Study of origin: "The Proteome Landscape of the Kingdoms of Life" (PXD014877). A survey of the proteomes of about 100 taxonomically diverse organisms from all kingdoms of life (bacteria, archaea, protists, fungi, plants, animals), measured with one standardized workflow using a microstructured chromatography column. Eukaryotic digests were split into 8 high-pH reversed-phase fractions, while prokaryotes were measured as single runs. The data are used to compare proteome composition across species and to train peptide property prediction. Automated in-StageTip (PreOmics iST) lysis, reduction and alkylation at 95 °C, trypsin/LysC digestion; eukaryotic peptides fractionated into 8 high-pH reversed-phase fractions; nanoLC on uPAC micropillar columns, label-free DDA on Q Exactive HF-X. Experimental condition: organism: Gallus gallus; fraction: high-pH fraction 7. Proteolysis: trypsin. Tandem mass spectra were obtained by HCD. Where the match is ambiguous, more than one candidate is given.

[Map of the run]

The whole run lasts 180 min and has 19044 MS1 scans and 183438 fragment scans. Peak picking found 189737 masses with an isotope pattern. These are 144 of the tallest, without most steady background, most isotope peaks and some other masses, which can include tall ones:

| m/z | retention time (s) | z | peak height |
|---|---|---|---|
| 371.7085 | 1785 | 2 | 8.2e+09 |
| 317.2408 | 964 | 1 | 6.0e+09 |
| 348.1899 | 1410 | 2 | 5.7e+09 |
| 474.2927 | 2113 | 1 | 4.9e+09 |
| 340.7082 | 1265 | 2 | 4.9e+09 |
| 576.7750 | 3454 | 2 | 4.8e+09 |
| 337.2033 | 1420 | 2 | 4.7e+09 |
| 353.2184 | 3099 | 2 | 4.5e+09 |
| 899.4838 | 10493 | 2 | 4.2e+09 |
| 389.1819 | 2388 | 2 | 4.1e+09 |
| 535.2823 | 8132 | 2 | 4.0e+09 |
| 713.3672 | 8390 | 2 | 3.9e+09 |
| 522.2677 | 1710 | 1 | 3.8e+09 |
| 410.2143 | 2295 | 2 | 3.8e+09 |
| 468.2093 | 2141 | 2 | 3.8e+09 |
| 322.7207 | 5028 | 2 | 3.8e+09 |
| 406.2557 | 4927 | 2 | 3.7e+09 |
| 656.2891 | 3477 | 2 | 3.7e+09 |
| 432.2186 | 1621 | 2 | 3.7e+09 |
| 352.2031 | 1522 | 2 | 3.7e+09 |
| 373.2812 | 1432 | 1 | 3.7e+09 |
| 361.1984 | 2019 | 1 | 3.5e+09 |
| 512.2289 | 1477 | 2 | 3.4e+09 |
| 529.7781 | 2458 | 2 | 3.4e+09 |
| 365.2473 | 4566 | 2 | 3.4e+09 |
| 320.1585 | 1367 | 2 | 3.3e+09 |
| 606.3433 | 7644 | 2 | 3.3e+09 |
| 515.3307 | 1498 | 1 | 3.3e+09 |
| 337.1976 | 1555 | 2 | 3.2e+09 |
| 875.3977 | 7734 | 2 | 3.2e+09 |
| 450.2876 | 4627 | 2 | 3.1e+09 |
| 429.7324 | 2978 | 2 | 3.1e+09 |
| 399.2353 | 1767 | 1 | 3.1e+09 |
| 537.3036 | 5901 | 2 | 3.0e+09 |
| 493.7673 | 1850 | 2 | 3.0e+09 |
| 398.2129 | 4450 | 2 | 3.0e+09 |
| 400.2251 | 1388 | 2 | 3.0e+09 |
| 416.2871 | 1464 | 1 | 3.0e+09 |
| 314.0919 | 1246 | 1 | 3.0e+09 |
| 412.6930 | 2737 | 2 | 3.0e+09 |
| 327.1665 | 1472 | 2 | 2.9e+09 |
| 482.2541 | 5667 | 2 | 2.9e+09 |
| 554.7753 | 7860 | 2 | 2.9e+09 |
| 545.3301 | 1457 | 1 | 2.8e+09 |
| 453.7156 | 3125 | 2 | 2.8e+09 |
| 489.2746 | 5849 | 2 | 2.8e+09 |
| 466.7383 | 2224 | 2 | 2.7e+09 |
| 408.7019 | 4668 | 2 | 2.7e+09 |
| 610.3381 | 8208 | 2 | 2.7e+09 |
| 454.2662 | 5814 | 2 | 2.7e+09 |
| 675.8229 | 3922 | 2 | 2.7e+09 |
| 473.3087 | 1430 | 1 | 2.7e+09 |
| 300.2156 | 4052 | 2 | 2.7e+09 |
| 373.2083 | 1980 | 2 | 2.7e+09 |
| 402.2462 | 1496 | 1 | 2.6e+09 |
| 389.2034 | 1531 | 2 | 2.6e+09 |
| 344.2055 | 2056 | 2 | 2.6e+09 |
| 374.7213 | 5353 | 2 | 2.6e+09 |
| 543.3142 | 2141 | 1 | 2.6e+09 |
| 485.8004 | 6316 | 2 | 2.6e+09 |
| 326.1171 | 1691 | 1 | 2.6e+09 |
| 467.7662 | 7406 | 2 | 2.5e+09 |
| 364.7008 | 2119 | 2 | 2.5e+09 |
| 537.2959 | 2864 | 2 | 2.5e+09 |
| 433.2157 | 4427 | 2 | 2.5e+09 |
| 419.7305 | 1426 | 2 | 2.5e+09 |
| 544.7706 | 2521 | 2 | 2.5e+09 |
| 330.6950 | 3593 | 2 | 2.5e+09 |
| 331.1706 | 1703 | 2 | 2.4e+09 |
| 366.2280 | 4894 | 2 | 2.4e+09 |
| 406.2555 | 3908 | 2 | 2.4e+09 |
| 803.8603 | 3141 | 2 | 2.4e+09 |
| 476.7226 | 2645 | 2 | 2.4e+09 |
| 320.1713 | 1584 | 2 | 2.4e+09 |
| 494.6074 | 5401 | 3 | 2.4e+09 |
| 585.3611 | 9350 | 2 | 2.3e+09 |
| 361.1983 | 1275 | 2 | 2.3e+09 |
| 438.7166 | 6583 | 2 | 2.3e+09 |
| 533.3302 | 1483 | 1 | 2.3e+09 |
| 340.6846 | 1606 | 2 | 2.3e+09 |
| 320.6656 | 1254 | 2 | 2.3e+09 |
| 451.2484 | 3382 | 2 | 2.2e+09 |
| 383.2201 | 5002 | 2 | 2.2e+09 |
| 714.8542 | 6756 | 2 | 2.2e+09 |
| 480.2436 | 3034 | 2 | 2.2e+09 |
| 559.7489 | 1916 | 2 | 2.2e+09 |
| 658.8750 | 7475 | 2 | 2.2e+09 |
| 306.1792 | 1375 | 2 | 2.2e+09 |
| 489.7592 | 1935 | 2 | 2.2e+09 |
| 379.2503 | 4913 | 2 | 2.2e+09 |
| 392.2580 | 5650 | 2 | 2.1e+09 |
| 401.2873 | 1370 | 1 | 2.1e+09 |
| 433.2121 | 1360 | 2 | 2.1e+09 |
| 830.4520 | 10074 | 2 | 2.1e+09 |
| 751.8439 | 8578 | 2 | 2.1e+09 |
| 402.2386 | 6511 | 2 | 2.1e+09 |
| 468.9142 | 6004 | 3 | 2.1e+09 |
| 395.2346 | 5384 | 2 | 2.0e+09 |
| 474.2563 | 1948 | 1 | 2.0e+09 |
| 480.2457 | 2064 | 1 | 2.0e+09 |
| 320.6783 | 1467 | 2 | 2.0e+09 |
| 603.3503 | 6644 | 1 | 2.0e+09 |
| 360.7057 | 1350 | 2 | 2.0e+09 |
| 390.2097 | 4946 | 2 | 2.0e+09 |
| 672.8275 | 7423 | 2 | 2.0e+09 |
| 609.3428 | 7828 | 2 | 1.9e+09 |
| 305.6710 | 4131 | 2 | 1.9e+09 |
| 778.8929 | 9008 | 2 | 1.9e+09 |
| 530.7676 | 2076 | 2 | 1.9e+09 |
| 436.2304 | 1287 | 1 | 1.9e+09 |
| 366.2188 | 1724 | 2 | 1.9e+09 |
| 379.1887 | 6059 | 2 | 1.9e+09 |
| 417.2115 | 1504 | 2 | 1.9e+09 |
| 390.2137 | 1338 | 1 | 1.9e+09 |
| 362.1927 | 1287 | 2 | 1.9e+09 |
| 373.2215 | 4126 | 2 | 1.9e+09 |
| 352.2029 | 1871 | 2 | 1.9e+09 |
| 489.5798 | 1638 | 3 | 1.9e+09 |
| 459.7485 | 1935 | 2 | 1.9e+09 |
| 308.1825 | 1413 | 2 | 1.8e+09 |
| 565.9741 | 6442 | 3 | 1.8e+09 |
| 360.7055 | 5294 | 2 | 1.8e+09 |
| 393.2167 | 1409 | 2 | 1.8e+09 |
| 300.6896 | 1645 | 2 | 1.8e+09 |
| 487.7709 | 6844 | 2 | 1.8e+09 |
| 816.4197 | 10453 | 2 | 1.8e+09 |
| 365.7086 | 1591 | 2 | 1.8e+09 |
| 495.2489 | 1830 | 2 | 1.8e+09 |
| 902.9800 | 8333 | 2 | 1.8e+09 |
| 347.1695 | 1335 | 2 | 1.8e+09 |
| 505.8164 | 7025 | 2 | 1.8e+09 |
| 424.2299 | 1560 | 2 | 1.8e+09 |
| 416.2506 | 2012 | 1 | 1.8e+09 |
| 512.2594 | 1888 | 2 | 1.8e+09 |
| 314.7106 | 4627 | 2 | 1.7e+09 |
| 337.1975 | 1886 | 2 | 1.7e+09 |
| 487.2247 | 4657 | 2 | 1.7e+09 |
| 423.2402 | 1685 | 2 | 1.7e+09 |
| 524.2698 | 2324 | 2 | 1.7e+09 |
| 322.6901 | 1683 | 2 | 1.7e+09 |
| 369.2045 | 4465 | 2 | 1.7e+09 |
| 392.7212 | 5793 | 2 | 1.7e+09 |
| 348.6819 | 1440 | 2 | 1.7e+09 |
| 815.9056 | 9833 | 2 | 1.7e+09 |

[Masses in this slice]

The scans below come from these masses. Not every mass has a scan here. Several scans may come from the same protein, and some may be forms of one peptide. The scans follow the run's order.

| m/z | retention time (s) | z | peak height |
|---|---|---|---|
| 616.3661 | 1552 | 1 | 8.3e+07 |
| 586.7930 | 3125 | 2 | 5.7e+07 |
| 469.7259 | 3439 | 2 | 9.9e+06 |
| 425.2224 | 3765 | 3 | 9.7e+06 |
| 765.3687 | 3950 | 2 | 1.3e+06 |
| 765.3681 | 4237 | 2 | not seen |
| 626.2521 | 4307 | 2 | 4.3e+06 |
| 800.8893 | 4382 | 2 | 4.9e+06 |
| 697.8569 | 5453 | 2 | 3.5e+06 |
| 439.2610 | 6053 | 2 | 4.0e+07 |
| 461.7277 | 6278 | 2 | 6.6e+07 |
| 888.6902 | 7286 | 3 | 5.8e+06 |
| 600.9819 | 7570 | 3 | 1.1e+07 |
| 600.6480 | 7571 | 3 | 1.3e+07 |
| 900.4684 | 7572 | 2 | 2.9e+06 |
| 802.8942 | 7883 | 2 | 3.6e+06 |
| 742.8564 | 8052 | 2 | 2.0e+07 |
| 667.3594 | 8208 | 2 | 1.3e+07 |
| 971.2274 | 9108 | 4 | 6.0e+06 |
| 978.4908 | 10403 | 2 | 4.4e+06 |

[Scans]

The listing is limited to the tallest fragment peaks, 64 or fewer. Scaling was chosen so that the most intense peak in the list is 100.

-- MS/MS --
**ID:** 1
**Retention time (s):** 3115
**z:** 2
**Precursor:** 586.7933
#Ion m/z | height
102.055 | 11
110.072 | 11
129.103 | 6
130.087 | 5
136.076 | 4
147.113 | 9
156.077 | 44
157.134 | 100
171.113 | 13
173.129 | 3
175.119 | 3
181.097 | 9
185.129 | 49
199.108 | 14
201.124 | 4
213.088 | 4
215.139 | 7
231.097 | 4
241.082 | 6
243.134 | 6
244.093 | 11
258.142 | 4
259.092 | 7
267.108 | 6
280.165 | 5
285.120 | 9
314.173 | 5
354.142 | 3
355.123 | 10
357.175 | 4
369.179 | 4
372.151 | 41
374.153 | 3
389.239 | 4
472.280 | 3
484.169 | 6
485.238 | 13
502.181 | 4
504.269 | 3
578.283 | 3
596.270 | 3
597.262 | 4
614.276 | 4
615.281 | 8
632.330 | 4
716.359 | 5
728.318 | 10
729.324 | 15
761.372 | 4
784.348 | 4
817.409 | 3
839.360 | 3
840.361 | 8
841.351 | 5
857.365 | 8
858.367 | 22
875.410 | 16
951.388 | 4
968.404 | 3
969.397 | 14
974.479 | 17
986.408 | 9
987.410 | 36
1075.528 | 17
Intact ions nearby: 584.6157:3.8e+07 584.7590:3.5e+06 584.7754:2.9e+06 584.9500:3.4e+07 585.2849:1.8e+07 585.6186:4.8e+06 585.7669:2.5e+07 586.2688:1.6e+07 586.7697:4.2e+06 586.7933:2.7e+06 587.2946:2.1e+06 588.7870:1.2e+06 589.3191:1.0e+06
Matches: {"PTVNEQDLEK": "very high, 99%"}
Assignments: 102.055 is Imm-E, 129.103 is y1-H2O, 130.087 is y1-NH3, 147.113 is y1, 171.113 is a2, 181.097 is b2-H2O, 199.108 is b2, 258.142 is y2-H2O, 280.165 is b3-H2O, 389.239 is y3, 504.269 is y4, 578.283 is precursor-NH3²⁺, 632.330 is y5, 761.372 is y6, 784.348 is b7, 875.410 is y7, 974.479 is y8, 1075.528 is y9

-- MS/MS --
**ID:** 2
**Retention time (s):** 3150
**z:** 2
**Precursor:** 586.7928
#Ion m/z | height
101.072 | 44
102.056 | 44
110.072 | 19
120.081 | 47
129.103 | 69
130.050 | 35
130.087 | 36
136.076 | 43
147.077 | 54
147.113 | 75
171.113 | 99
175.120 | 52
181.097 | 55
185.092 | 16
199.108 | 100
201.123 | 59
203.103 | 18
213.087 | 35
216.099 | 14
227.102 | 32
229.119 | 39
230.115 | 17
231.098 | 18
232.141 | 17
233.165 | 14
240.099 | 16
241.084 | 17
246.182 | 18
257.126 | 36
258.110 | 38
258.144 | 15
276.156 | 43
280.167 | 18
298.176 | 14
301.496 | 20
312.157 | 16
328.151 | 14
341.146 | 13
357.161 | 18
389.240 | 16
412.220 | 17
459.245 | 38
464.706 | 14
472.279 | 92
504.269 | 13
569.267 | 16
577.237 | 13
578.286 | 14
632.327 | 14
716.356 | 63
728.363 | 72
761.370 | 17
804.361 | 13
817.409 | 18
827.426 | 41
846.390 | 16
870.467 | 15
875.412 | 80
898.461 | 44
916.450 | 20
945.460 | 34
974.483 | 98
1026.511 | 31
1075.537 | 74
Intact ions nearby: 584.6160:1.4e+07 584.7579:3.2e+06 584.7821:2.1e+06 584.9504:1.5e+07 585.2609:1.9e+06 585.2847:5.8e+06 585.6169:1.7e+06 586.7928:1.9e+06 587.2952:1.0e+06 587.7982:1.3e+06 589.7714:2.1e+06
The same precursor as scan 1. The peaks in common include that scan's y1, y3, y4, y5, y6, y7, y8 and y9.
Matches: {"PTVNEQDLEK": "very high, 99%"}
Assignments: 101.072 is Imm-Q, 102.056 is Imm-E, 129.103 is y1-H2O, 130.087 is y1-NH3, 147.113 is y1, 171.113 is a2, 181.097 is b2-H2O, 199.108 is b2, 258.144 is y2-H2O, 276.156 is y2, 280.167 is b3-H2O, 298.176 is b3, 389.240 is y3, 412.220 is b4, 504.269 is y4, 578.286 is precursor-NH3²⁺, 632.327 is y5, 761.370 is y6, 875.412 is y7, 974.483 is y8, 1075.537 is y9

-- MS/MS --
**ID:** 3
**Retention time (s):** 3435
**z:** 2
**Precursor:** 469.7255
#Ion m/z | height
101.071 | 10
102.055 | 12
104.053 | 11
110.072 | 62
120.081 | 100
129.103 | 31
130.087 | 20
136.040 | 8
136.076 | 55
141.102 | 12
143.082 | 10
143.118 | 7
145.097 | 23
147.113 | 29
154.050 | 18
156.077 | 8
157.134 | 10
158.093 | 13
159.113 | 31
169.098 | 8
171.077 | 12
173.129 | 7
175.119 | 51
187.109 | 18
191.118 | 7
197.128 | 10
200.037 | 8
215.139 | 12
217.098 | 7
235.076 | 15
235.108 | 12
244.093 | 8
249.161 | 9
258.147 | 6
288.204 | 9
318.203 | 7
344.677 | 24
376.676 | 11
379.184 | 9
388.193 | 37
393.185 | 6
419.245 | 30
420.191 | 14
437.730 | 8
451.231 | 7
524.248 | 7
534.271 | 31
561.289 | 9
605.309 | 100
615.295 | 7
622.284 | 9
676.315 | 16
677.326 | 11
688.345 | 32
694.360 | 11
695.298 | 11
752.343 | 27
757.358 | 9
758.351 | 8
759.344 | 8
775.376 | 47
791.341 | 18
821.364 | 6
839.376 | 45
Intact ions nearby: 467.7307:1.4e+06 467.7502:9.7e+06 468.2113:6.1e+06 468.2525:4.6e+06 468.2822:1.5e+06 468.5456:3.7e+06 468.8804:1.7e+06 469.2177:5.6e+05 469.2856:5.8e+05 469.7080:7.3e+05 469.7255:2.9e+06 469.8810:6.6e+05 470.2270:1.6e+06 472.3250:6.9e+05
Matches: {"VSM[+15.9949]ADMLR": "very high, 99%"}
Assignments: 104.053 is Imm-M, 158.093 is y1-NH3, 159.113 is a2, 169.098 is b2-H2O, 175.119 is y1, 187.109 is b2, 288.204 is y2, 344.677 is y6-CH4SO²⁺, 376.676 is y6²⁺, 388.193 is y7-CH4SO²⁺, 419.245 is y3, 420.191 is y7²⁺, 437.730 is precursor-CH4SO²⁺, 534.271 is y4, 605.309 is y5, 688.345 is y6-CH4SO, 752.343 is y6, 775.376 is y7-CH4SO, 821.364 is y7-H2O, 839.376 is y7

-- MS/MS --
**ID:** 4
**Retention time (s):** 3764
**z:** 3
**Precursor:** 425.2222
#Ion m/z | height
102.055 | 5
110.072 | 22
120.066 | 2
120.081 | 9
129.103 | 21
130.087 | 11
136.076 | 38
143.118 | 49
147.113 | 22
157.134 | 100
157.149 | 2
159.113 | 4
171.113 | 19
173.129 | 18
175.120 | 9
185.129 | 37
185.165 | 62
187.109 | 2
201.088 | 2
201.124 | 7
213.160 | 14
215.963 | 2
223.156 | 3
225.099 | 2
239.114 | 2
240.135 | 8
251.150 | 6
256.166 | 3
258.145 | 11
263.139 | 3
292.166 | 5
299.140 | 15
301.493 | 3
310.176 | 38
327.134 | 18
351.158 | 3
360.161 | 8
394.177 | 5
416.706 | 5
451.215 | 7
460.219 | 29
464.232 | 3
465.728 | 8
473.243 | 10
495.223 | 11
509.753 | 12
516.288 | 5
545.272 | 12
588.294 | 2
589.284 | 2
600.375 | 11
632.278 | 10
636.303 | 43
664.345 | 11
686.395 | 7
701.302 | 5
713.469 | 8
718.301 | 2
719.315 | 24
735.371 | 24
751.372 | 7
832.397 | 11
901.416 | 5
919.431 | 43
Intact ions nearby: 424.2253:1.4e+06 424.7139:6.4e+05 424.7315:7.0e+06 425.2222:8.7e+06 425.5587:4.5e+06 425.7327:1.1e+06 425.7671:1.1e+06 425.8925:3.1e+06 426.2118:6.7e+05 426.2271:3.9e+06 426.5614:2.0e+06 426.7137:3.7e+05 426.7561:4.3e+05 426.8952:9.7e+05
Matches: {"AVAISLSHTSC[+57.0215]K": "very high, 99%"}
Assignments: 110.072 is Imm-H, 129.103 is y1-H2O, 130.087 is y1-NH3, 143.118 is a2, 147.113 is y1, 171.113 is b2, 351.158 is y6-H2O²⁺, 360.161 is y6²⁺, 394.177 is y3, 416.706 is y7²⁺, 451.215 is y8-H2O²⁺, 460.219 is y8²⁺, 495.223 is y4, 632.278 is y5, 701.302 is y6-H2O, 719.315 is y6, 832.397 is y7, 901.416 is y8-H2O, 919.431 is y8

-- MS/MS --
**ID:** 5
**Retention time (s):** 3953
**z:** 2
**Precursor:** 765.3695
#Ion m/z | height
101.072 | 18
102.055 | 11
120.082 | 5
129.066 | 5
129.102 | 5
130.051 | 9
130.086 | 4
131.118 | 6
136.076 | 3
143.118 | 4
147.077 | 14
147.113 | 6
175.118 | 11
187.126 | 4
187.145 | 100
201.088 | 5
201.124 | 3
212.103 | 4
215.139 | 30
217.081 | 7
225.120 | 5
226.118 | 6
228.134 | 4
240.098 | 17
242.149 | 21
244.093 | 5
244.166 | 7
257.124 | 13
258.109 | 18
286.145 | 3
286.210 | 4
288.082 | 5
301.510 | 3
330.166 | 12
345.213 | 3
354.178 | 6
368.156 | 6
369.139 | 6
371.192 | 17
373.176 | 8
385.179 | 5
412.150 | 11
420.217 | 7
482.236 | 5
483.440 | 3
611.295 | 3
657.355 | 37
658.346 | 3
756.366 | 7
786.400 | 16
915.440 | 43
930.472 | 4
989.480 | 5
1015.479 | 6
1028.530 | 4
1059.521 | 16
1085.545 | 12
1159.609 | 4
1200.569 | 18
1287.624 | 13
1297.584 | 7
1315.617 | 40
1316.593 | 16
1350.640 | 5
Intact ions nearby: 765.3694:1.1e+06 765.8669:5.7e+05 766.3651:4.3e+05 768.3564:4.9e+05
Matches: {"TIDDGIEEPTNTPK": "very high, 99%"}
Assignments: 102.055 is Imm-E, 129.102 is y1-H2O, 130.086 is y1-NH3, 147.113 is y1, 187.145 is a2, 215.139 is b2, 244.166 is y2, 288.082 is internal DDG, 330.166 is b3, 345.213 is y3, 657.355 is y6, 756.366 is precursor-H2O²⁺, 786.400 is y7, 915.440 is y8, 1028.530 is y9, 1085.545 is y10, 1200.569 is y11, 1297.584 is y12-H2O

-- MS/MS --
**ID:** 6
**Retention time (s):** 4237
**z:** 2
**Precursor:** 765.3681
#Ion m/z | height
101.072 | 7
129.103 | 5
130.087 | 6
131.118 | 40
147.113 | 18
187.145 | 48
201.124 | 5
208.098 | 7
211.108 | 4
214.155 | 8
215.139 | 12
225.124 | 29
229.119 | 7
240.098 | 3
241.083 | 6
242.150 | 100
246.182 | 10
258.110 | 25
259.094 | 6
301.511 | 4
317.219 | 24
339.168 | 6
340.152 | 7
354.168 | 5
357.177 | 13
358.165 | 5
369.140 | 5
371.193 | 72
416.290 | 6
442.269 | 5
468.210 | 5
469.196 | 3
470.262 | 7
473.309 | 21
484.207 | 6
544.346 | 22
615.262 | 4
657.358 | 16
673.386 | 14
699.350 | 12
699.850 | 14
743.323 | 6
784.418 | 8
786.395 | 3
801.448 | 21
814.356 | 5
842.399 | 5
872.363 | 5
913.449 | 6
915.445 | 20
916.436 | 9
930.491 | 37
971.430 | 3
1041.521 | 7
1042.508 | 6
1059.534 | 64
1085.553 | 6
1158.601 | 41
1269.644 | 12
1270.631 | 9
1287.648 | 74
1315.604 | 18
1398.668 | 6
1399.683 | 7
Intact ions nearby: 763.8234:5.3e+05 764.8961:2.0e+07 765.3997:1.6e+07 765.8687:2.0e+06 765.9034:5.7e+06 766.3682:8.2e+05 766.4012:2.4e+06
The same precursor as scan 5, but 5 min later. Recurring here: that scan's b2, y1, y6, y7, y8 and y10.
Matches: {"TIDDGIEEPTNTPK": "high, 90%"}
Assignments: 129.103 is y1-H2O, 130.087 is y1-NH3, 147.113 is y1, 187.145 is a2, 215.139 is b2, 484.207 is b5-H2O, 657.358 is y6, 786.395 is y7, 915.445 is y8, 1085.553 is y10, 1315.604 is y12
Further peaks fit a co-eluting peptide: IQEVEEQEAGVAVK (2+), giving 242.150 is b2, 246.182 is y2, 317.219 is y3, 371.193 is b3, 416.290 is y4, 470.262 is b4, 473.309 is y5, 544.346 is y6, 673.386 is y7, 801.448 is y8, 930.491 is y9, 1059.534 is y10, 1158.601 is y11, 1287.648 is y12

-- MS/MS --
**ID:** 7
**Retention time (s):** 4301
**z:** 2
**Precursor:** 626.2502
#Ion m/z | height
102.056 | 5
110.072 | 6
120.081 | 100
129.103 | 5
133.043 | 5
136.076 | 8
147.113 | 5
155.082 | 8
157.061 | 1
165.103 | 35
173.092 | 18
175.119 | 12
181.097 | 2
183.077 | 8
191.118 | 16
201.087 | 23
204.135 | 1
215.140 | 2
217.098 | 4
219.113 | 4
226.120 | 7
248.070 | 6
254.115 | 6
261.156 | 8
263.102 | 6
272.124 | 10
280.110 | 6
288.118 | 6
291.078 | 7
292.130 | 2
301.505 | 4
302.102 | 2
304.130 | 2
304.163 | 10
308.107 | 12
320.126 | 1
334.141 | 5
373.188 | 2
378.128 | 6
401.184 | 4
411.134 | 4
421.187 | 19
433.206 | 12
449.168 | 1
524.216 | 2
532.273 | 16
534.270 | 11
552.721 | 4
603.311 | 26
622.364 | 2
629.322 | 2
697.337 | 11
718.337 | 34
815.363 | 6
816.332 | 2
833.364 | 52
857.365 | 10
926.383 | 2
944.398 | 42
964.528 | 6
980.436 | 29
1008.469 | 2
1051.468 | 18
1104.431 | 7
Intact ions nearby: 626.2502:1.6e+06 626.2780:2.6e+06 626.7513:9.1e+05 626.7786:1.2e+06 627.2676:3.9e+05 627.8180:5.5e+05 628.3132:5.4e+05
Matches: {"FC[+57.0215]SC[+57.0215]YLC[+57.0215]GGK": "very high, 99%"}
Assignments: 120.081 is Imm-F, 129.103 is y1-H2O, 133.043 is Imm-C(cam), 136.076 is Imm-Y, 147.113 is y1, 204.135 is y2, 261.156 is y3, 280.110 is a2, 308.107 is b2, 411.134 is internal SC[+57.0215]Y, 421.187 is y4, 524.216 is internal SC[+57.0215]YL, 534.270 is y5, 552.721 is y9²⁺, 697.337 is y6, 857.365 is y7, 926.383 is y8-H2O, 944.398 is y8, 1104.431 is y9
Further peaks fit a co-eluting peptide: EAAFDDAVEER (2+), giving 175.119 is y1, 201.087 is b2, 272.124 is b3, 304.163 is y2, 433.206 is y3, 532.273 is y4, 603.311 is y5, 718.337 is y6, 833.364 is y7, 980.436 is y8, 1051.468 is y9

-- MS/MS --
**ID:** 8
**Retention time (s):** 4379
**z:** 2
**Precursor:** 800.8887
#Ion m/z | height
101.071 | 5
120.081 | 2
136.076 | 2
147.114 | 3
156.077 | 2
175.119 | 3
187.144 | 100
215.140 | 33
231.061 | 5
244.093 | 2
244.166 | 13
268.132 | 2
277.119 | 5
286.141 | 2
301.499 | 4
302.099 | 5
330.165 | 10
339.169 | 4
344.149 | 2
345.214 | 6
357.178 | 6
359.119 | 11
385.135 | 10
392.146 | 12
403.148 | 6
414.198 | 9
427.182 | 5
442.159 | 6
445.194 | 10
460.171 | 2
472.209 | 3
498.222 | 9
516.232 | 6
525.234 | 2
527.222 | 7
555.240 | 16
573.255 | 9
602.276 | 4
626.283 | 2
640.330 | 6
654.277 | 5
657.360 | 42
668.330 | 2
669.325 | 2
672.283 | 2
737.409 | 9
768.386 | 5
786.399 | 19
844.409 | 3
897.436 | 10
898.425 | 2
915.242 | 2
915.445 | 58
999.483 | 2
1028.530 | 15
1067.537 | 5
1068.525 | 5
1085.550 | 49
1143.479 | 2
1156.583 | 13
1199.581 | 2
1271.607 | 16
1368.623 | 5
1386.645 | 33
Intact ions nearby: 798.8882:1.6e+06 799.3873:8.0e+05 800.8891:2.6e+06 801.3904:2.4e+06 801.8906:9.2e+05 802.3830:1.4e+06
Matches: {"TIDDAGIEEPTNTPK": "very high, 99%"}
Assignments: 147.114 is y1, 187.144 is a2, 215.140 is b2, 231.061 is internal DD, 244.093 is internal DAG, 244.166 is y2, 302.099 is internal DDA, 330.165 is b3, 344.149 is internal IDD, 345.214 is y3, 357.178 is internal DAGI, 359.119 is internal DDAG, 414.198 is internal PTNT, 427.182 is b4-H2O, 445.194 is b4, 498.222 is b5-H2O, 516.232 is b5, 555.240 is b6-H2O, 573.255 is b6, 640.330 is y6-NH3, 657.360 is y6, 668.330 is b7-H2O, 768.386 is y7-H2O, 786.399 is y7, 897.436 is y8-H2O, 898.425 is y8-NH3, 915.445 is y8, 1028.530 is y9, 1067.537 is y10-H2O, 1068.525 is y10-NH3, 1085.550 is y10, 1156.583 is y11, 1271.607 is y12, 1368.623 is y13-H2O, 1386.645 is y13

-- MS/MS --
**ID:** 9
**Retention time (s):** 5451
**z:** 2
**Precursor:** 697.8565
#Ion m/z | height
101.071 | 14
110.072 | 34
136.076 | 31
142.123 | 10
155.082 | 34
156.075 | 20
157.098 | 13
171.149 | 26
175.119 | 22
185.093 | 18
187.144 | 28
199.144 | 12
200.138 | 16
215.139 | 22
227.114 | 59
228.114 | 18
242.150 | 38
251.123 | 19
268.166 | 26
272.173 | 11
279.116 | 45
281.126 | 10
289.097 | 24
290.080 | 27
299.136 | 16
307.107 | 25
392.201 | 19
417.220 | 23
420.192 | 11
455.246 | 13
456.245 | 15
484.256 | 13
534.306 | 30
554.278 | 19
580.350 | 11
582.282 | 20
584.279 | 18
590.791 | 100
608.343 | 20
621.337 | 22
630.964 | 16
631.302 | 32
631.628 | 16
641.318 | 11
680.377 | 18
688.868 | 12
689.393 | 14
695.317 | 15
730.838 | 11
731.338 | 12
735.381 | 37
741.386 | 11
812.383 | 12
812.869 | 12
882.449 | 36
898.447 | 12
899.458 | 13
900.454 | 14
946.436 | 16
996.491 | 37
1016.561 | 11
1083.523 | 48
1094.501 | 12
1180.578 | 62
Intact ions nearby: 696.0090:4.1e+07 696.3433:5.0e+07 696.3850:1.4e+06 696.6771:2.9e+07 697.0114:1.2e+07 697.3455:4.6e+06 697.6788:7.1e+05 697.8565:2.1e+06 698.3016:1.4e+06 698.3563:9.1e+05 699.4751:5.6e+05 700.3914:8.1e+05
Matches: {"LTPSNFNSPVYR": "very high, 99%"}
Assignments: 136.076 is Imm-Y, 175.119 is y1, 187.144 is a2, 215.139 is b2, 281.126 is internal PSN-H2O, 299.136 is internal PSN, 534.306 is y4, 582.282 is y10-NH3²⁺, 590.791 is y10²⁺, 621.337 is y5, 641.318 is y11²⁺, 735.381 is y6, 882.449 is y7, 996.491 is y8, 1083.523 is y9, 1180.578 is y10

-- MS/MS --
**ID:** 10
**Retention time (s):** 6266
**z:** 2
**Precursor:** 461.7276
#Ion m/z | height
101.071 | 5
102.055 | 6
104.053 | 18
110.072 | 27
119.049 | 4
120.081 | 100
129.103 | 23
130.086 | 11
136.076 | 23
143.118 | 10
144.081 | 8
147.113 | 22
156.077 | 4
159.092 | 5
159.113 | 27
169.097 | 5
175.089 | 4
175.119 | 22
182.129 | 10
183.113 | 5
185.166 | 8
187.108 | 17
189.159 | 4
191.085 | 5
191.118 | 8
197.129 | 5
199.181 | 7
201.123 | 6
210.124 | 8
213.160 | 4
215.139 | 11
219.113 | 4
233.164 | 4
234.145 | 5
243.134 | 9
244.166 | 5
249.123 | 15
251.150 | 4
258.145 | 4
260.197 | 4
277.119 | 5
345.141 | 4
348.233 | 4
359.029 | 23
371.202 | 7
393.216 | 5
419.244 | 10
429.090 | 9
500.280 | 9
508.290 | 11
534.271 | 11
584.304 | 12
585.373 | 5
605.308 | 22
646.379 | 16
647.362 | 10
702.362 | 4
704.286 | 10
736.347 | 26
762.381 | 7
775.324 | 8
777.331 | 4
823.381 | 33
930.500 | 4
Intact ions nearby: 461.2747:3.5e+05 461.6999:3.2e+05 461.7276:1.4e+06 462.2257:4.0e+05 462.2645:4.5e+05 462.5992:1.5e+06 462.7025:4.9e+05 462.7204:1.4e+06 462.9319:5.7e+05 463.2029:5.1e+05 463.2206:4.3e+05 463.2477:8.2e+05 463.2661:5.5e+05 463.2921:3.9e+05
Compared with scan 3, the neutral mass is about 16.00 Da lighter. The peaks in common include scan 3's b2, y1, y3, y4 and y5. Shifted by that mass: that scan's y6 to 736.347, y7 to 823.381.
Matches: {"VSMADMLR": "high, 95%"}
Assignments: 104.053 is Imm-M, 159.113 is a2, 169.097 is b2-H2O, 175.119 is y1, 187.108 is b2, 419.244 is y3, 534.271 is y4, 605.308 is y5, 736.347 is y6, 823.381 is y7

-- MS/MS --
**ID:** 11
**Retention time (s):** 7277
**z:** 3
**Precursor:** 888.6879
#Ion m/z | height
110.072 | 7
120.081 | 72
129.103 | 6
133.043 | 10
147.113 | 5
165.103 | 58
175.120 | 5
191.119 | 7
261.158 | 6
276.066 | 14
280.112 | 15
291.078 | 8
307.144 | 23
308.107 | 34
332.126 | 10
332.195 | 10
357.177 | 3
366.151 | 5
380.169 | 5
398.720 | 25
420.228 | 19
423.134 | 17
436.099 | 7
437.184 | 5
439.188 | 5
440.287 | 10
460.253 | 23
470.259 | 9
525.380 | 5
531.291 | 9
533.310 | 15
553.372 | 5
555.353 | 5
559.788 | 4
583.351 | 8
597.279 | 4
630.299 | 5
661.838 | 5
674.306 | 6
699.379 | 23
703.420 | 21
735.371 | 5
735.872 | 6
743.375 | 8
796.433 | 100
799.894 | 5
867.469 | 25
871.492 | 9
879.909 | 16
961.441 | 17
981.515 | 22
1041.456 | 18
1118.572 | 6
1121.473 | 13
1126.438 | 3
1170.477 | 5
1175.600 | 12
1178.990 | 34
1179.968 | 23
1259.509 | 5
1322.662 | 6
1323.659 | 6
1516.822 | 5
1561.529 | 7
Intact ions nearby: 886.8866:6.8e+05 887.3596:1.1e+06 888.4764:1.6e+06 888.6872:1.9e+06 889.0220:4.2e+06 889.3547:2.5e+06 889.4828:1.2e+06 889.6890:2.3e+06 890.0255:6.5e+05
Matches: {"FC[+57.0215]DC[+57.0215]C[+57.0215]YC[+57.0215]EFFGHNAPPAAPTSR": "very high, 99%"}
Assignments: 110.072 is Imm-H, 120.081 is Imm-F, 133.043 is Imm-C(cam), 175.120 is y1, 276.066 is internal C[+57.0215]D, 280.112 is a2, 308.107 is b2, 357.177 is internal APTS, 380.169 is internal GHNA, 398.720 is y8²⁺, 423.134 is b3, 436.099 is internal C[+57.0215]DC[+57.0215], 460.253 is y4, 531.291 is y5, 559.788 is y11²⁺, 661.838 is y13²⁺, 699.379 is y7, 735.371 is y14²⁺, 735.872 is y14²⁺ 13C, 796.433 is y8, 799.894 is y15²⁺, 867.469 is y9, 879.909 is y16²⁺, 961.441 is y17²⁺, 981.515 is y10, 1041.456 is y18²⁺, 1118.572 is y11, 1121.473 is y19²⁺, 1170.477 is y20-NH3²⁺, 1175.600 is y12, 1178.990 is y20²⁺, 1322.662 is y13, 1323.659 is y13 13C

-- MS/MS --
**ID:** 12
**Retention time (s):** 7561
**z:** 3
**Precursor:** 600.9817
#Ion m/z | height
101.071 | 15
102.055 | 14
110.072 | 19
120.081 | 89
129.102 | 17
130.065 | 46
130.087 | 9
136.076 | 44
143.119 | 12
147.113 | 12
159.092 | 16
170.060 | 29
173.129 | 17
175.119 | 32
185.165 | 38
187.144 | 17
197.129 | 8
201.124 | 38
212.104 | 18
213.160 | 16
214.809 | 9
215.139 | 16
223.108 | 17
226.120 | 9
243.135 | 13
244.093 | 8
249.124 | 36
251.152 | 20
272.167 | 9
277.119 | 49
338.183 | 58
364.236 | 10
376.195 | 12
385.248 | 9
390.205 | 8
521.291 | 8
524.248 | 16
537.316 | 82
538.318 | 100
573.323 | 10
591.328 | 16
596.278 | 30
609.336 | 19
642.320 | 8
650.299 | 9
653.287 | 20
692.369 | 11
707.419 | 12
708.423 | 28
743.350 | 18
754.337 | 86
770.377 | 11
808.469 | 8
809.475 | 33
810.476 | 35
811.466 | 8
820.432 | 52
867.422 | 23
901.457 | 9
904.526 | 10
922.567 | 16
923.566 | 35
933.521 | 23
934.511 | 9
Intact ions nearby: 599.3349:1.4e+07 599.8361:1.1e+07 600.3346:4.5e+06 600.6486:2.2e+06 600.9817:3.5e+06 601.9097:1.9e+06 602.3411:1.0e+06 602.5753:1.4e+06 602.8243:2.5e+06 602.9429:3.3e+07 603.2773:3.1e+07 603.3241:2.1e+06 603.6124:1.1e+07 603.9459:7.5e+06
Matches: {"LHLGSTPNLLTEADYR as its M+1 isotope": "very high, 99%"}
Assignments: 102.055 is Imm-E, 110.072 is Imm-H, 136.076 is Imm-Y, 175.119 is y1, 251.152 is b2, 338.183 is y2, 364.236 is b3, 524.248 is y4, 591.328 is b6-H2O, 609.336 is b6, 653.287 is y5, 754.337 is y6, 820.432 is b8, 867.422 is y7, 933.521 is b9

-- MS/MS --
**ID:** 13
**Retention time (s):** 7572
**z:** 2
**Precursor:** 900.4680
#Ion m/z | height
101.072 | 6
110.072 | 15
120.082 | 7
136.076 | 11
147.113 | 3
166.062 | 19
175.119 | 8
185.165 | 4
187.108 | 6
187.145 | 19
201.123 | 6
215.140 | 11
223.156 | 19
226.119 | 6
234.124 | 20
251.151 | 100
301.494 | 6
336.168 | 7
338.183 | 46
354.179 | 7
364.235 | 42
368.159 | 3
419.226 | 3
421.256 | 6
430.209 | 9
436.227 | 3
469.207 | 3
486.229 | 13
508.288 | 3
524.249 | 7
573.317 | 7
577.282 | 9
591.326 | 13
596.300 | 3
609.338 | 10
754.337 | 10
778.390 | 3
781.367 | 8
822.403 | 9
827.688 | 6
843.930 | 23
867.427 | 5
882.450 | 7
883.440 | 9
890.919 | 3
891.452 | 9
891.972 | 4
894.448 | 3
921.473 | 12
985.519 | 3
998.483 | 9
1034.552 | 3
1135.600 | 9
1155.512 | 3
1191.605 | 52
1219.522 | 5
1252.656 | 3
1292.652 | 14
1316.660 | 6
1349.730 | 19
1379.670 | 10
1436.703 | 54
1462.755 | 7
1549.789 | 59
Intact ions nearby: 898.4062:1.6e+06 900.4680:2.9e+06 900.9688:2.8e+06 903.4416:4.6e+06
Matches: {"LHLGSTPNLLTEADYR": "very high, 99%"}
Assignments: 110.072 is Imm-H, 136.076 is Imm-Y, 175.119 is y1, 187.145 is internal LT-CO, 215.140 is internal LT, 223.156 is a2, 251.151 is b2, 338.183 is y2, 364.235 is b3, 421.256 is b4, 508.288 is b5, 524.249 is y4, 591.326 is b6-H2O, 596.300 is y10²⁺, 609.338 is b6, 754.337 is y6, 843.930 is y15²⁺, 867.427 is y7, 1191.605 is y10, 1292.652 is y11, 1379.670 is y12, 1436.703 is y13, 1462.755 is b14, 1549.789 is y14

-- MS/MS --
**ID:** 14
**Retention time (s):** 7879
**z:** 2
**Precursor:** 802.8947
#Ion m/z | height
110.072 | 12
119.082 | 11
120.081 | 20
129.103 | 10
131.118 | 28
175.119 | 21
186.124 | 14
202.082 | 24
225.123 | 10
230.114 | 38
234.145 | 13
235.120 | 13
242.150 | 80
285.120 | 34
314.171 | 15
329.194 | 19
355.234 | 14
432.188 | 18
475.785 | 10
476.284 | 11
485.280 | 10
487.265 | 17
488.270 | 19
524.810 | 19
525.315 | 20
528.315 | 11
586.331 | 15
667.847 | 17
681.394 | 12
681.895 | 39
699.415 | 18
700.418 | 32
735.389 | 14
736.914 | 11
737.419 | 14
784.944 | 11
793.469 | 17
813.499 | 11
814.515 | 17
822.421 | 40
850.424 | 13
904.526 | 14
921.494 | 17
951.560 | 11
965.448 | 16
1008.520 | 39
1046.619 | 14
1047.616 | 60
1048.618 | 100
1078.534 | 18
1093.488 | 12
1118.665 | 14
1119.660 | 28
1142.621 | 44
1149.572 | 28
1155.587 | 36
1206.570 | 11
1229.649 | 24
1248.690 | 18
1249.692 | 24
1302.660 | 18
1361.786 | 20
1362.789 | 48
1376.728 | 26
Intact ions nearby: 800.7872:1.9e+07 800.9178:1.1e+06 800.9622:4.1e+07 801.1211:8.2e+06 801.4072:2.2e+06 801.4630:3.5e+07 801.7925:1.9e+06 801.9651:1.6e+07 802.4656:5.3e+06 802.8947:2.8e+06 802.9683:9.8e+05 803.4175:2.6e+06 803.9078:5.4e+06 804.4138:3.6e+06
Matches: {"NSTFFSVSSSDLVSK": "very high, 99%"}
Assignments: 120.081 is Imm-F, 129.103 is y1-H2O, 202.082 is b2, 234.145 is y2, 285.120 is b3-H2O, 432.188 is b4-H2O, 735.389 is y7, 822.421 is y8, 921.494 is y9, 1008.520 is y10, 1155.587 is y11, 1302.660 is y12

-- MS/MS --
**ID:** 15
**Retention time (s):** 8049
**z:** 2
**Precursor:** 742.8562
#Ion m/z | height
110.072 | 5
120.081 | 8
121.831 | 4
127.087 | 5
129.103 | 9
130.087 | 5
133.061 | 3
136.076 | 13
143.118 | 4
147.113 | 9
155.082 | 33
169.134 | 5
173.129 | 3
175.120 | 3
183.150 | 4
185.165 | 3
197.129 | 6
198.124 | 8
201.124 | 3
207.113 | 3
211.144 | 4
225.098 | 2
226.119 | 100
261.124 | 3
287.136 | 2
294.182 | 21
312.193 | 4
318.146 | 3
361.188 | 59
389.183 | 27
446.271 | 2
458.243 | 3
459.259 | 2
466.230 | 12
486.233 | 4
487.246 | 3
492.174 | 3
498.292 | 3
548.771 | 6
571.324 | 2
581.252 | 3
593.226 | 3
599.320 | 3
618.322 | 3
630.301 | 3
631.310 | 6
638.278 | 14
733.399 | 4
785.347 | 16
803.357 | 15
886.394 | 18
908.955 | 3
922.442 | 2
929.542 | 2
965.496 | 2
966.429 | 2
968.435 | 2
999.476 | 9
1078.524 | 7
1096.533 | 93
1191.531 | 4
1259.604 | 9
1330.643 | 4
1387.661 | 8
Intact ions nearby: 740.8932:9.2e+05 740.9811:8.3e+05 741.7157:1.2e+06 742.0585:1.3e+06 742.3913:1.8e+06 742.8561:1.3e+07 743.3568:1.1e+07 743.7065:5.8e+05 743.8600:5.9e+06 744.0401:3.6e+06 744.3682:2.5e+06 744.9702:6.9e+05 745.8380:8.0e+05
Matches: {"PGAYPLTFGDGDFK": "very high, 99%"}
Assignments: 120.081 is Imm-F, 127.087 is a2, 129.103 is y1-H2O, 130.087 is y1-NH3, 136.076 is Imm-Y, 147.113 is y1, 155.082 is b2, 183.150 is internal PL-CO, 198.124 is a3, 211.144 is internal PL, 226.119 is b3, 261.124 is internal YP, 294.182 is y2, 312.193 is internal PLT, 361.188 is a4, 389.183 is b4, 458.243 is a5, 459.259 is internal PLTF, 466.230 is y4, 486.233 is b5, 548.771 is y10²⁺, 571.324 is a6, 581.252 is y5, 599.320 is b6, 630.301 is y11²⁺, 631.310 is internal PLTFGD, 638.278 is y6, 785.347 is y7, 886.394 is y8, 999.476 is y9, 1078.524 is y10-H2O, 1096.533 is y10, 1191.531 is b12, 1259.604 is y11, 1330.643 is y12, 1387.661 is y13

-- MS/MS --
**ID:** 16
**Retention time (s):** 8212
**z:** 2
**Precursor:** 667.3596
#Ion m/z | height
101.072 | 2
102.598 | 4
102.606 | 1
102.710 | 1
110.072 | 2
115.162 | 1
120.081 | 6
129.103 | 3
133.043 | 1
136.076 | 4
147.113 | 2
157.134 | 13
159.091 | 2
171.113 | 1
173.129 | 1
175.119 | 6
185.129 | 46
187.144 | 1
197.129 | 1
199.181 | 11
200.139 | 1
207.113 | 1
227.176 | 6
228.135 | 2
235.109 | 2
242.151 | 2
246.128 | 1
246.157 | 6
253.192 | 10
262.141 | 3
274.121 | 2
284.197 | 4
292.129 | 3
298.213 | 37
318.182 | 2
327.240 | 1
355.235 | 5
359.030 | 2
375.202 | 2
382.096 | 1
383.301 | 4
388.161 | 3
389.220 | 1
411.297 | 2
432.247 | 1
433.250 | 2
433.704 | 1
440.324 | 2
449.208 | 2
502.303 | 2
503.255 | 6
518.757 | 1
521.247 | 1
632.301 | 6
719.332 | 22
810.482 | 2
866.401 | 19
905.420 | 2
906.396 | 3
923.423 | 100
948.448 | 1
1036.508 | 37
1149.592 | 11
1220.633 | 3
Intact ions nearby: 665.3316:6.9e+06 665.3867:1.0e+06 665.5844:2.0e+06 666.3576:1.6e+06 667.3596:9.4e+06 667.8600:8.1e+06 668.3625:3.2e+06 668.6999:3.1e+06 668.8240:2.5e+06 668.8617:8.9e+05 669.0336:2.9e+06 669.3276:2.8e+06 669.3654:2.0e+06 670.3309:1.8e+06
Matches: {"LALLGFSEQEAR": "very high, 99%"}
Assignments: 101.072 is Imm-Q, 120.081 is Imm-F, 157.134 is a2, 171.113 is internal LG, 175.119 is y1, 185.129 is b2, 199.181 is internal LL-CO, 207.113 is internal FS-CO, 227.176 is internal LL, 235.109 is internal FS, 246.157 is y2, 274.121 is internal GFS-H2O, 284.197 is internal LLG, 292.129 is internal GFS, 298.213 is b3, 318.182 is internal LGF, 355.235 is internal ALLG, 375.202 is y3, 383.301 is a4, 411.297 is b4, 433.704 is y7²⁺, 503.255 is y4, 518.757 is y9²⁺, 632.301 is y5, 719.332 is y6, 866.401 is y7, 905.420 is y8-H2O, 906.396 is y8-NH3, 923.423 is y8, 1036.508 is y9, 1149.592 is y10, 1220.633 is y11

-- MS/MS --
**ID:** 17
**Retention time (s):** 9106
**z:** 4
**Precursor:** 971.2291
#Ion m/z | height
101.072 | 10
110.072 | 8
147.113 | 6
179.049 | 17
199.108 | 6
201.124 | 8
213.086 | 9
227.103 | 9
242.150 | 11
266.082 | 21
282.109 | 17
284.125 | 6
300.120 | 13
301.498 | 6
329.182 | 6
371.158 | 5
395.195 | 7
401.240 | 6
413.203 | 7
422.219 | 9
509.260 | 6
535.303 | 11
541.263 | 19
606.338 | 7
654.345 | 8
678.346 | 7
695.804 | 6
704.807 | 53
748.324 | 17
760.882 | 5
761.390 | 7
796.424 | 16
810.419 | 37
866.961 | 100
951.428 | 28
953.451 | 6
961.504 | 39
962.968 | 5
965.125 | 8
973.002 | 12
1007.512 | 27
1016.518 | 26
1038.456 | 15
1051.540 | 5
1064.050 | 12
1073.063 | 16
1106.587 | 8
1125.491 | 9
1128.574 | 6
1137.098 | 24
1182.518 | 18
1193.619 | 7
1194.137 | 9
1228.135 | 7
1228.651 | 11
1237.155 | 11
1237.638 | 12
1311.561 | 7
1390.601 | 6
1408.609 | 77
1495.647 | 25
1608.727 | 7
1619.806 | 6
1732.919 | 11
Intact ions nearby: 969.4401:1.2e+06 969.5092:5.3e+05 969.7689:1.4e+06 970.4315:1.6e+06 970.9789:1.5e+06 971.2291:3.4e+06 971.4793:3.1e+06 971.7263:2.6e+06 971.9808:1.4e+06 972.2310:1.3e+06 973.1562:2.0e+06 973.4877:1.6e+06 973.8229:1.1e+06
Matches: {"GNIHLASQTLAHYGGVLPDSLQLSPEGSSPSEESTSSK as its M+1 isotope": "very high, 99%"}
Assignments: 101.072 is Imm-Q, 110.072 is Imm-H, 147.113 is y1, 199.108 is internal PE-CO, 201.124 is internal SL, 213.086 is internal PD, 227.103 is internal PE, 242.150 is internal LQ, 282.109 is internal PDS-H2O, 284.125 is internal PEG, 300.120 is internal PDS, 329.182 is internal SLQ, 371.158 is internal SPEG, 413.203 is internal LPDS, 422.219 is b4, 509.260 is y5, 535.303 is b5, 541.263 is internal PDSLQ, 606.338 is b6, 654.345 is internal PDSLQL, 695.804 is y14-H2O²⁺, 704.807 is y14²⁺, 748.324 is y15²⁺, 760.882 is b15²⁺, 761.390 is b15²⁺ 13C, 810.419 is b16²⁺, 866.961 is b17²⁺, 951.428 is y9, 973.002 is b19²⁺, 1007.512 is b20-H2O²⁺, 1016.518 is b20²⁺, 1038.456 is y10, 1064.050 is b21-H2O²⁺, 1073.063 is b21²⁺, 1106.587 is b11, 1125.491 is y11, 1128.574 is b22-NH3²⁺, 1137.098 is b22²⁺, 1182.518 is y12, 1193.619 is b23²⁺, 1228.135 is b24-H2O²⁺, 1228.651 is b24-NH3²⁺, 1237.155 is b24²⁺, 1311.561 is y13, 1390.601 is y14-H2O, 1408.609 is y14, 1495.647 is y15, 1608.727 is y16, 1619.806 is b16, 1732.919 is b17

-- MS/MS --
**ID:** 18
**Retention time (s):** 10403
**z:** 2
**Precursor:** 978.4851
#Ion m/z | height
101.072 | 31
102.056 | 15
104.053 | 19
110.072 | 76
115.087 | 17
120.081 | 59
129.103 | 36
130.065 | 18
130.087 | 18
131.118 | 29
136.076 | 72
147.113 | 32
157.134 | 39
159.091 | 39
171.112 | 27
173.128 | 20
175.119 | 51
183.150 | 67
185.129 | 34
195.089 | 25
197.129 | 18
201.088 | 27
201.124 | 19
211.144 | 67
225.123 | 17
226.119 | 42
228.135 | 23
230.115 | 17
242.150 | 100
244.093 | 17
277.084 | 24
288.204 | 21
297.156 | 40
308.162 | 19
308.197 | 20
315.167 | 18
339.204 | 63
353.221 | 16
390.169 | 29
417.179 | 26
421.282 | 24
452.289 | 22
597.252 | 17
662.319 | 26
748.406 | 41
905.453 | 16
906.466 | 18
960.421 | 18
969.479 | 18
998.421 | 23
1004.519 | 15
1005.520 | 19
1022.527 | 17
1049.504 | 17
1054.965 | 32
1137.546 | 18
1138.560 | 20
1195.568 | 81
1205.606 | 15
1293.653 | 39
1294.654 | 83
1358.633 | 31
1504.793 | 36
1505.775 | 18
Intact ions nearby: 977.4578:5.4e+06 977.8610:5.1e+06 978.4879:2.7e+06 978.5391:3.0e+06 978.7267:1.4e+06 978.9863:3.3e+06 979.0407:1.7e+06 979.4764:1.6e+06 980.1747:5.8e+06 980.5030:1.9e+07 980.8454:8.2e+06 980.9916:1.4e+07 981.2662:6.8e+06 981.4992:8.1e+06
Matches: {"LGLSVQYPEGYLEAMASK": "high, 90%"}
Assignments: 101.072 is Imm-Q, 102.056 is Imm-E, 104.053 is Imm-M, 129.103 is y1-H2O, 130.087 is y1-NH3, 136.076 is Imm-Y, 147.113 is y1, 171.112 is b2, 353.221 is b4-H2O, 452.289 is b5-H2O, 969.479 is y9, 1195.568 is y11, 1358.633 is y12

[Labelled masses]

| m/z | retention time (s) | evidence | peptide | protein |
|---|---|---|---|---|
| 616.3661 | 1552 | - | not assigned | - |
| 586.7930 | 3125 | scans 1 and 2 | PTVNEQDLEK | VPS4B |
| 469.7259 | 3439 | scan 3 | VSM[+15.9949]ADMLR | VPS4B |
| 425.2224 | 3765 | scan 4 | AVAISLSHTSC[+57.0215]K | FAM193B |
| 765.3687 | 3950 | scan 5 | TIDDGIEEPTNTPK | a variant or close relative of UHRF2 |
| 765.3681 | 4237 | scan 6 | TIDDGIEEPTNTPK | a variant or close relative of UHRF2 |
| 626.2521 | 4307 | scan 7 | FC[+57.0215]SC[+57.0215]YLC[+57.0215]GGK | UHRF2 |
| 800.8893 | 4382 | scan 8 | TIDDAGIEEPTNTPK | UHRF2 |
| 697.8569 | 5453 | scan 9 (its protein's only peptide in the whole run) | LTPSNFNSPVYR | SNX33 (rests on one peptide) |
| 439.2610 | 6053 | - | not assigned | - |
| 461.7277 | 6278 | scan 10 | VSMADMLR | VPS4B |
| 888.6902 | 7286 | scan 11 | FC[+57.0215]DC[+57.0215]C[+57.0215]YC[+57.0215]EFFGHNAPPAAPTSR | FAM193B |
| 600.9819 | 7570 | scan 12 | LHLGSTPNLLTEADYR as its M+1 isotope | VPS4B |
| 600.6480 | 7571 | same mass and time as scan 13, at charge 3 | LHLGSTPNLLTEADYR | VPS4B |
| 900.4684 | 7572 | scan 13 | LHLGSTPNLLTEADYR | VPS4B |
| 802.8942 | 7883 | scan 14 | NSTFFSVSSSDLVSK | VPS4B |
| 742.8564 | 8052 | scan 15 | PGAYPLTFGDGDFK | UHRF2 |
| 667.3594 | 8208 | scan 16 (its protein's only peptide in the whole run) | LALLGFSEQEAR | NUB1 (rests on one peptide) |
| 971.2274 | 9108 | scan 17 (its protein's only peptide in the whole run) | GNIHLASQTLAHYGGVLPDSLQLSPEGSSPSEESTSSK as its M+1 isotope | NUB1 (rests on one peptide) |
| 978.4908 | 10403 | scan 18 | LGLSVQYPEGYLEAMASK | UHRF2 |

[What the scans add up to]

- Scans 1, 2, 3, 10, 12, 13 and 14: 4 peptides of vesicle-fusing ATPase (VPS4B, A0A8V0Y6A4). These scans cover residues 238-252, 357-372, 453-460 and 467-476 of its 488 residues.
- Scans 4 and 11: 2 peptides of Protein FAM193B (FAM193B, Q96PV7, Homo sapiens). These scans cover residues 149-160 and 412-433 of its 902 residues.
- Scans 5, 6, 7, 8, 15 and 18: 5 peptides of E3 ubiquitin-protein ligase UHRF (UHRF2, A0A8V0YPN2) or of its close relatives.
- Scans 16 and 17: 2 peptides of Negative regulator of ubiquitin like proteins 1 (NUB1, E1BZ00). These scans cover residues 379-390 and 513-550 of its 611 residues.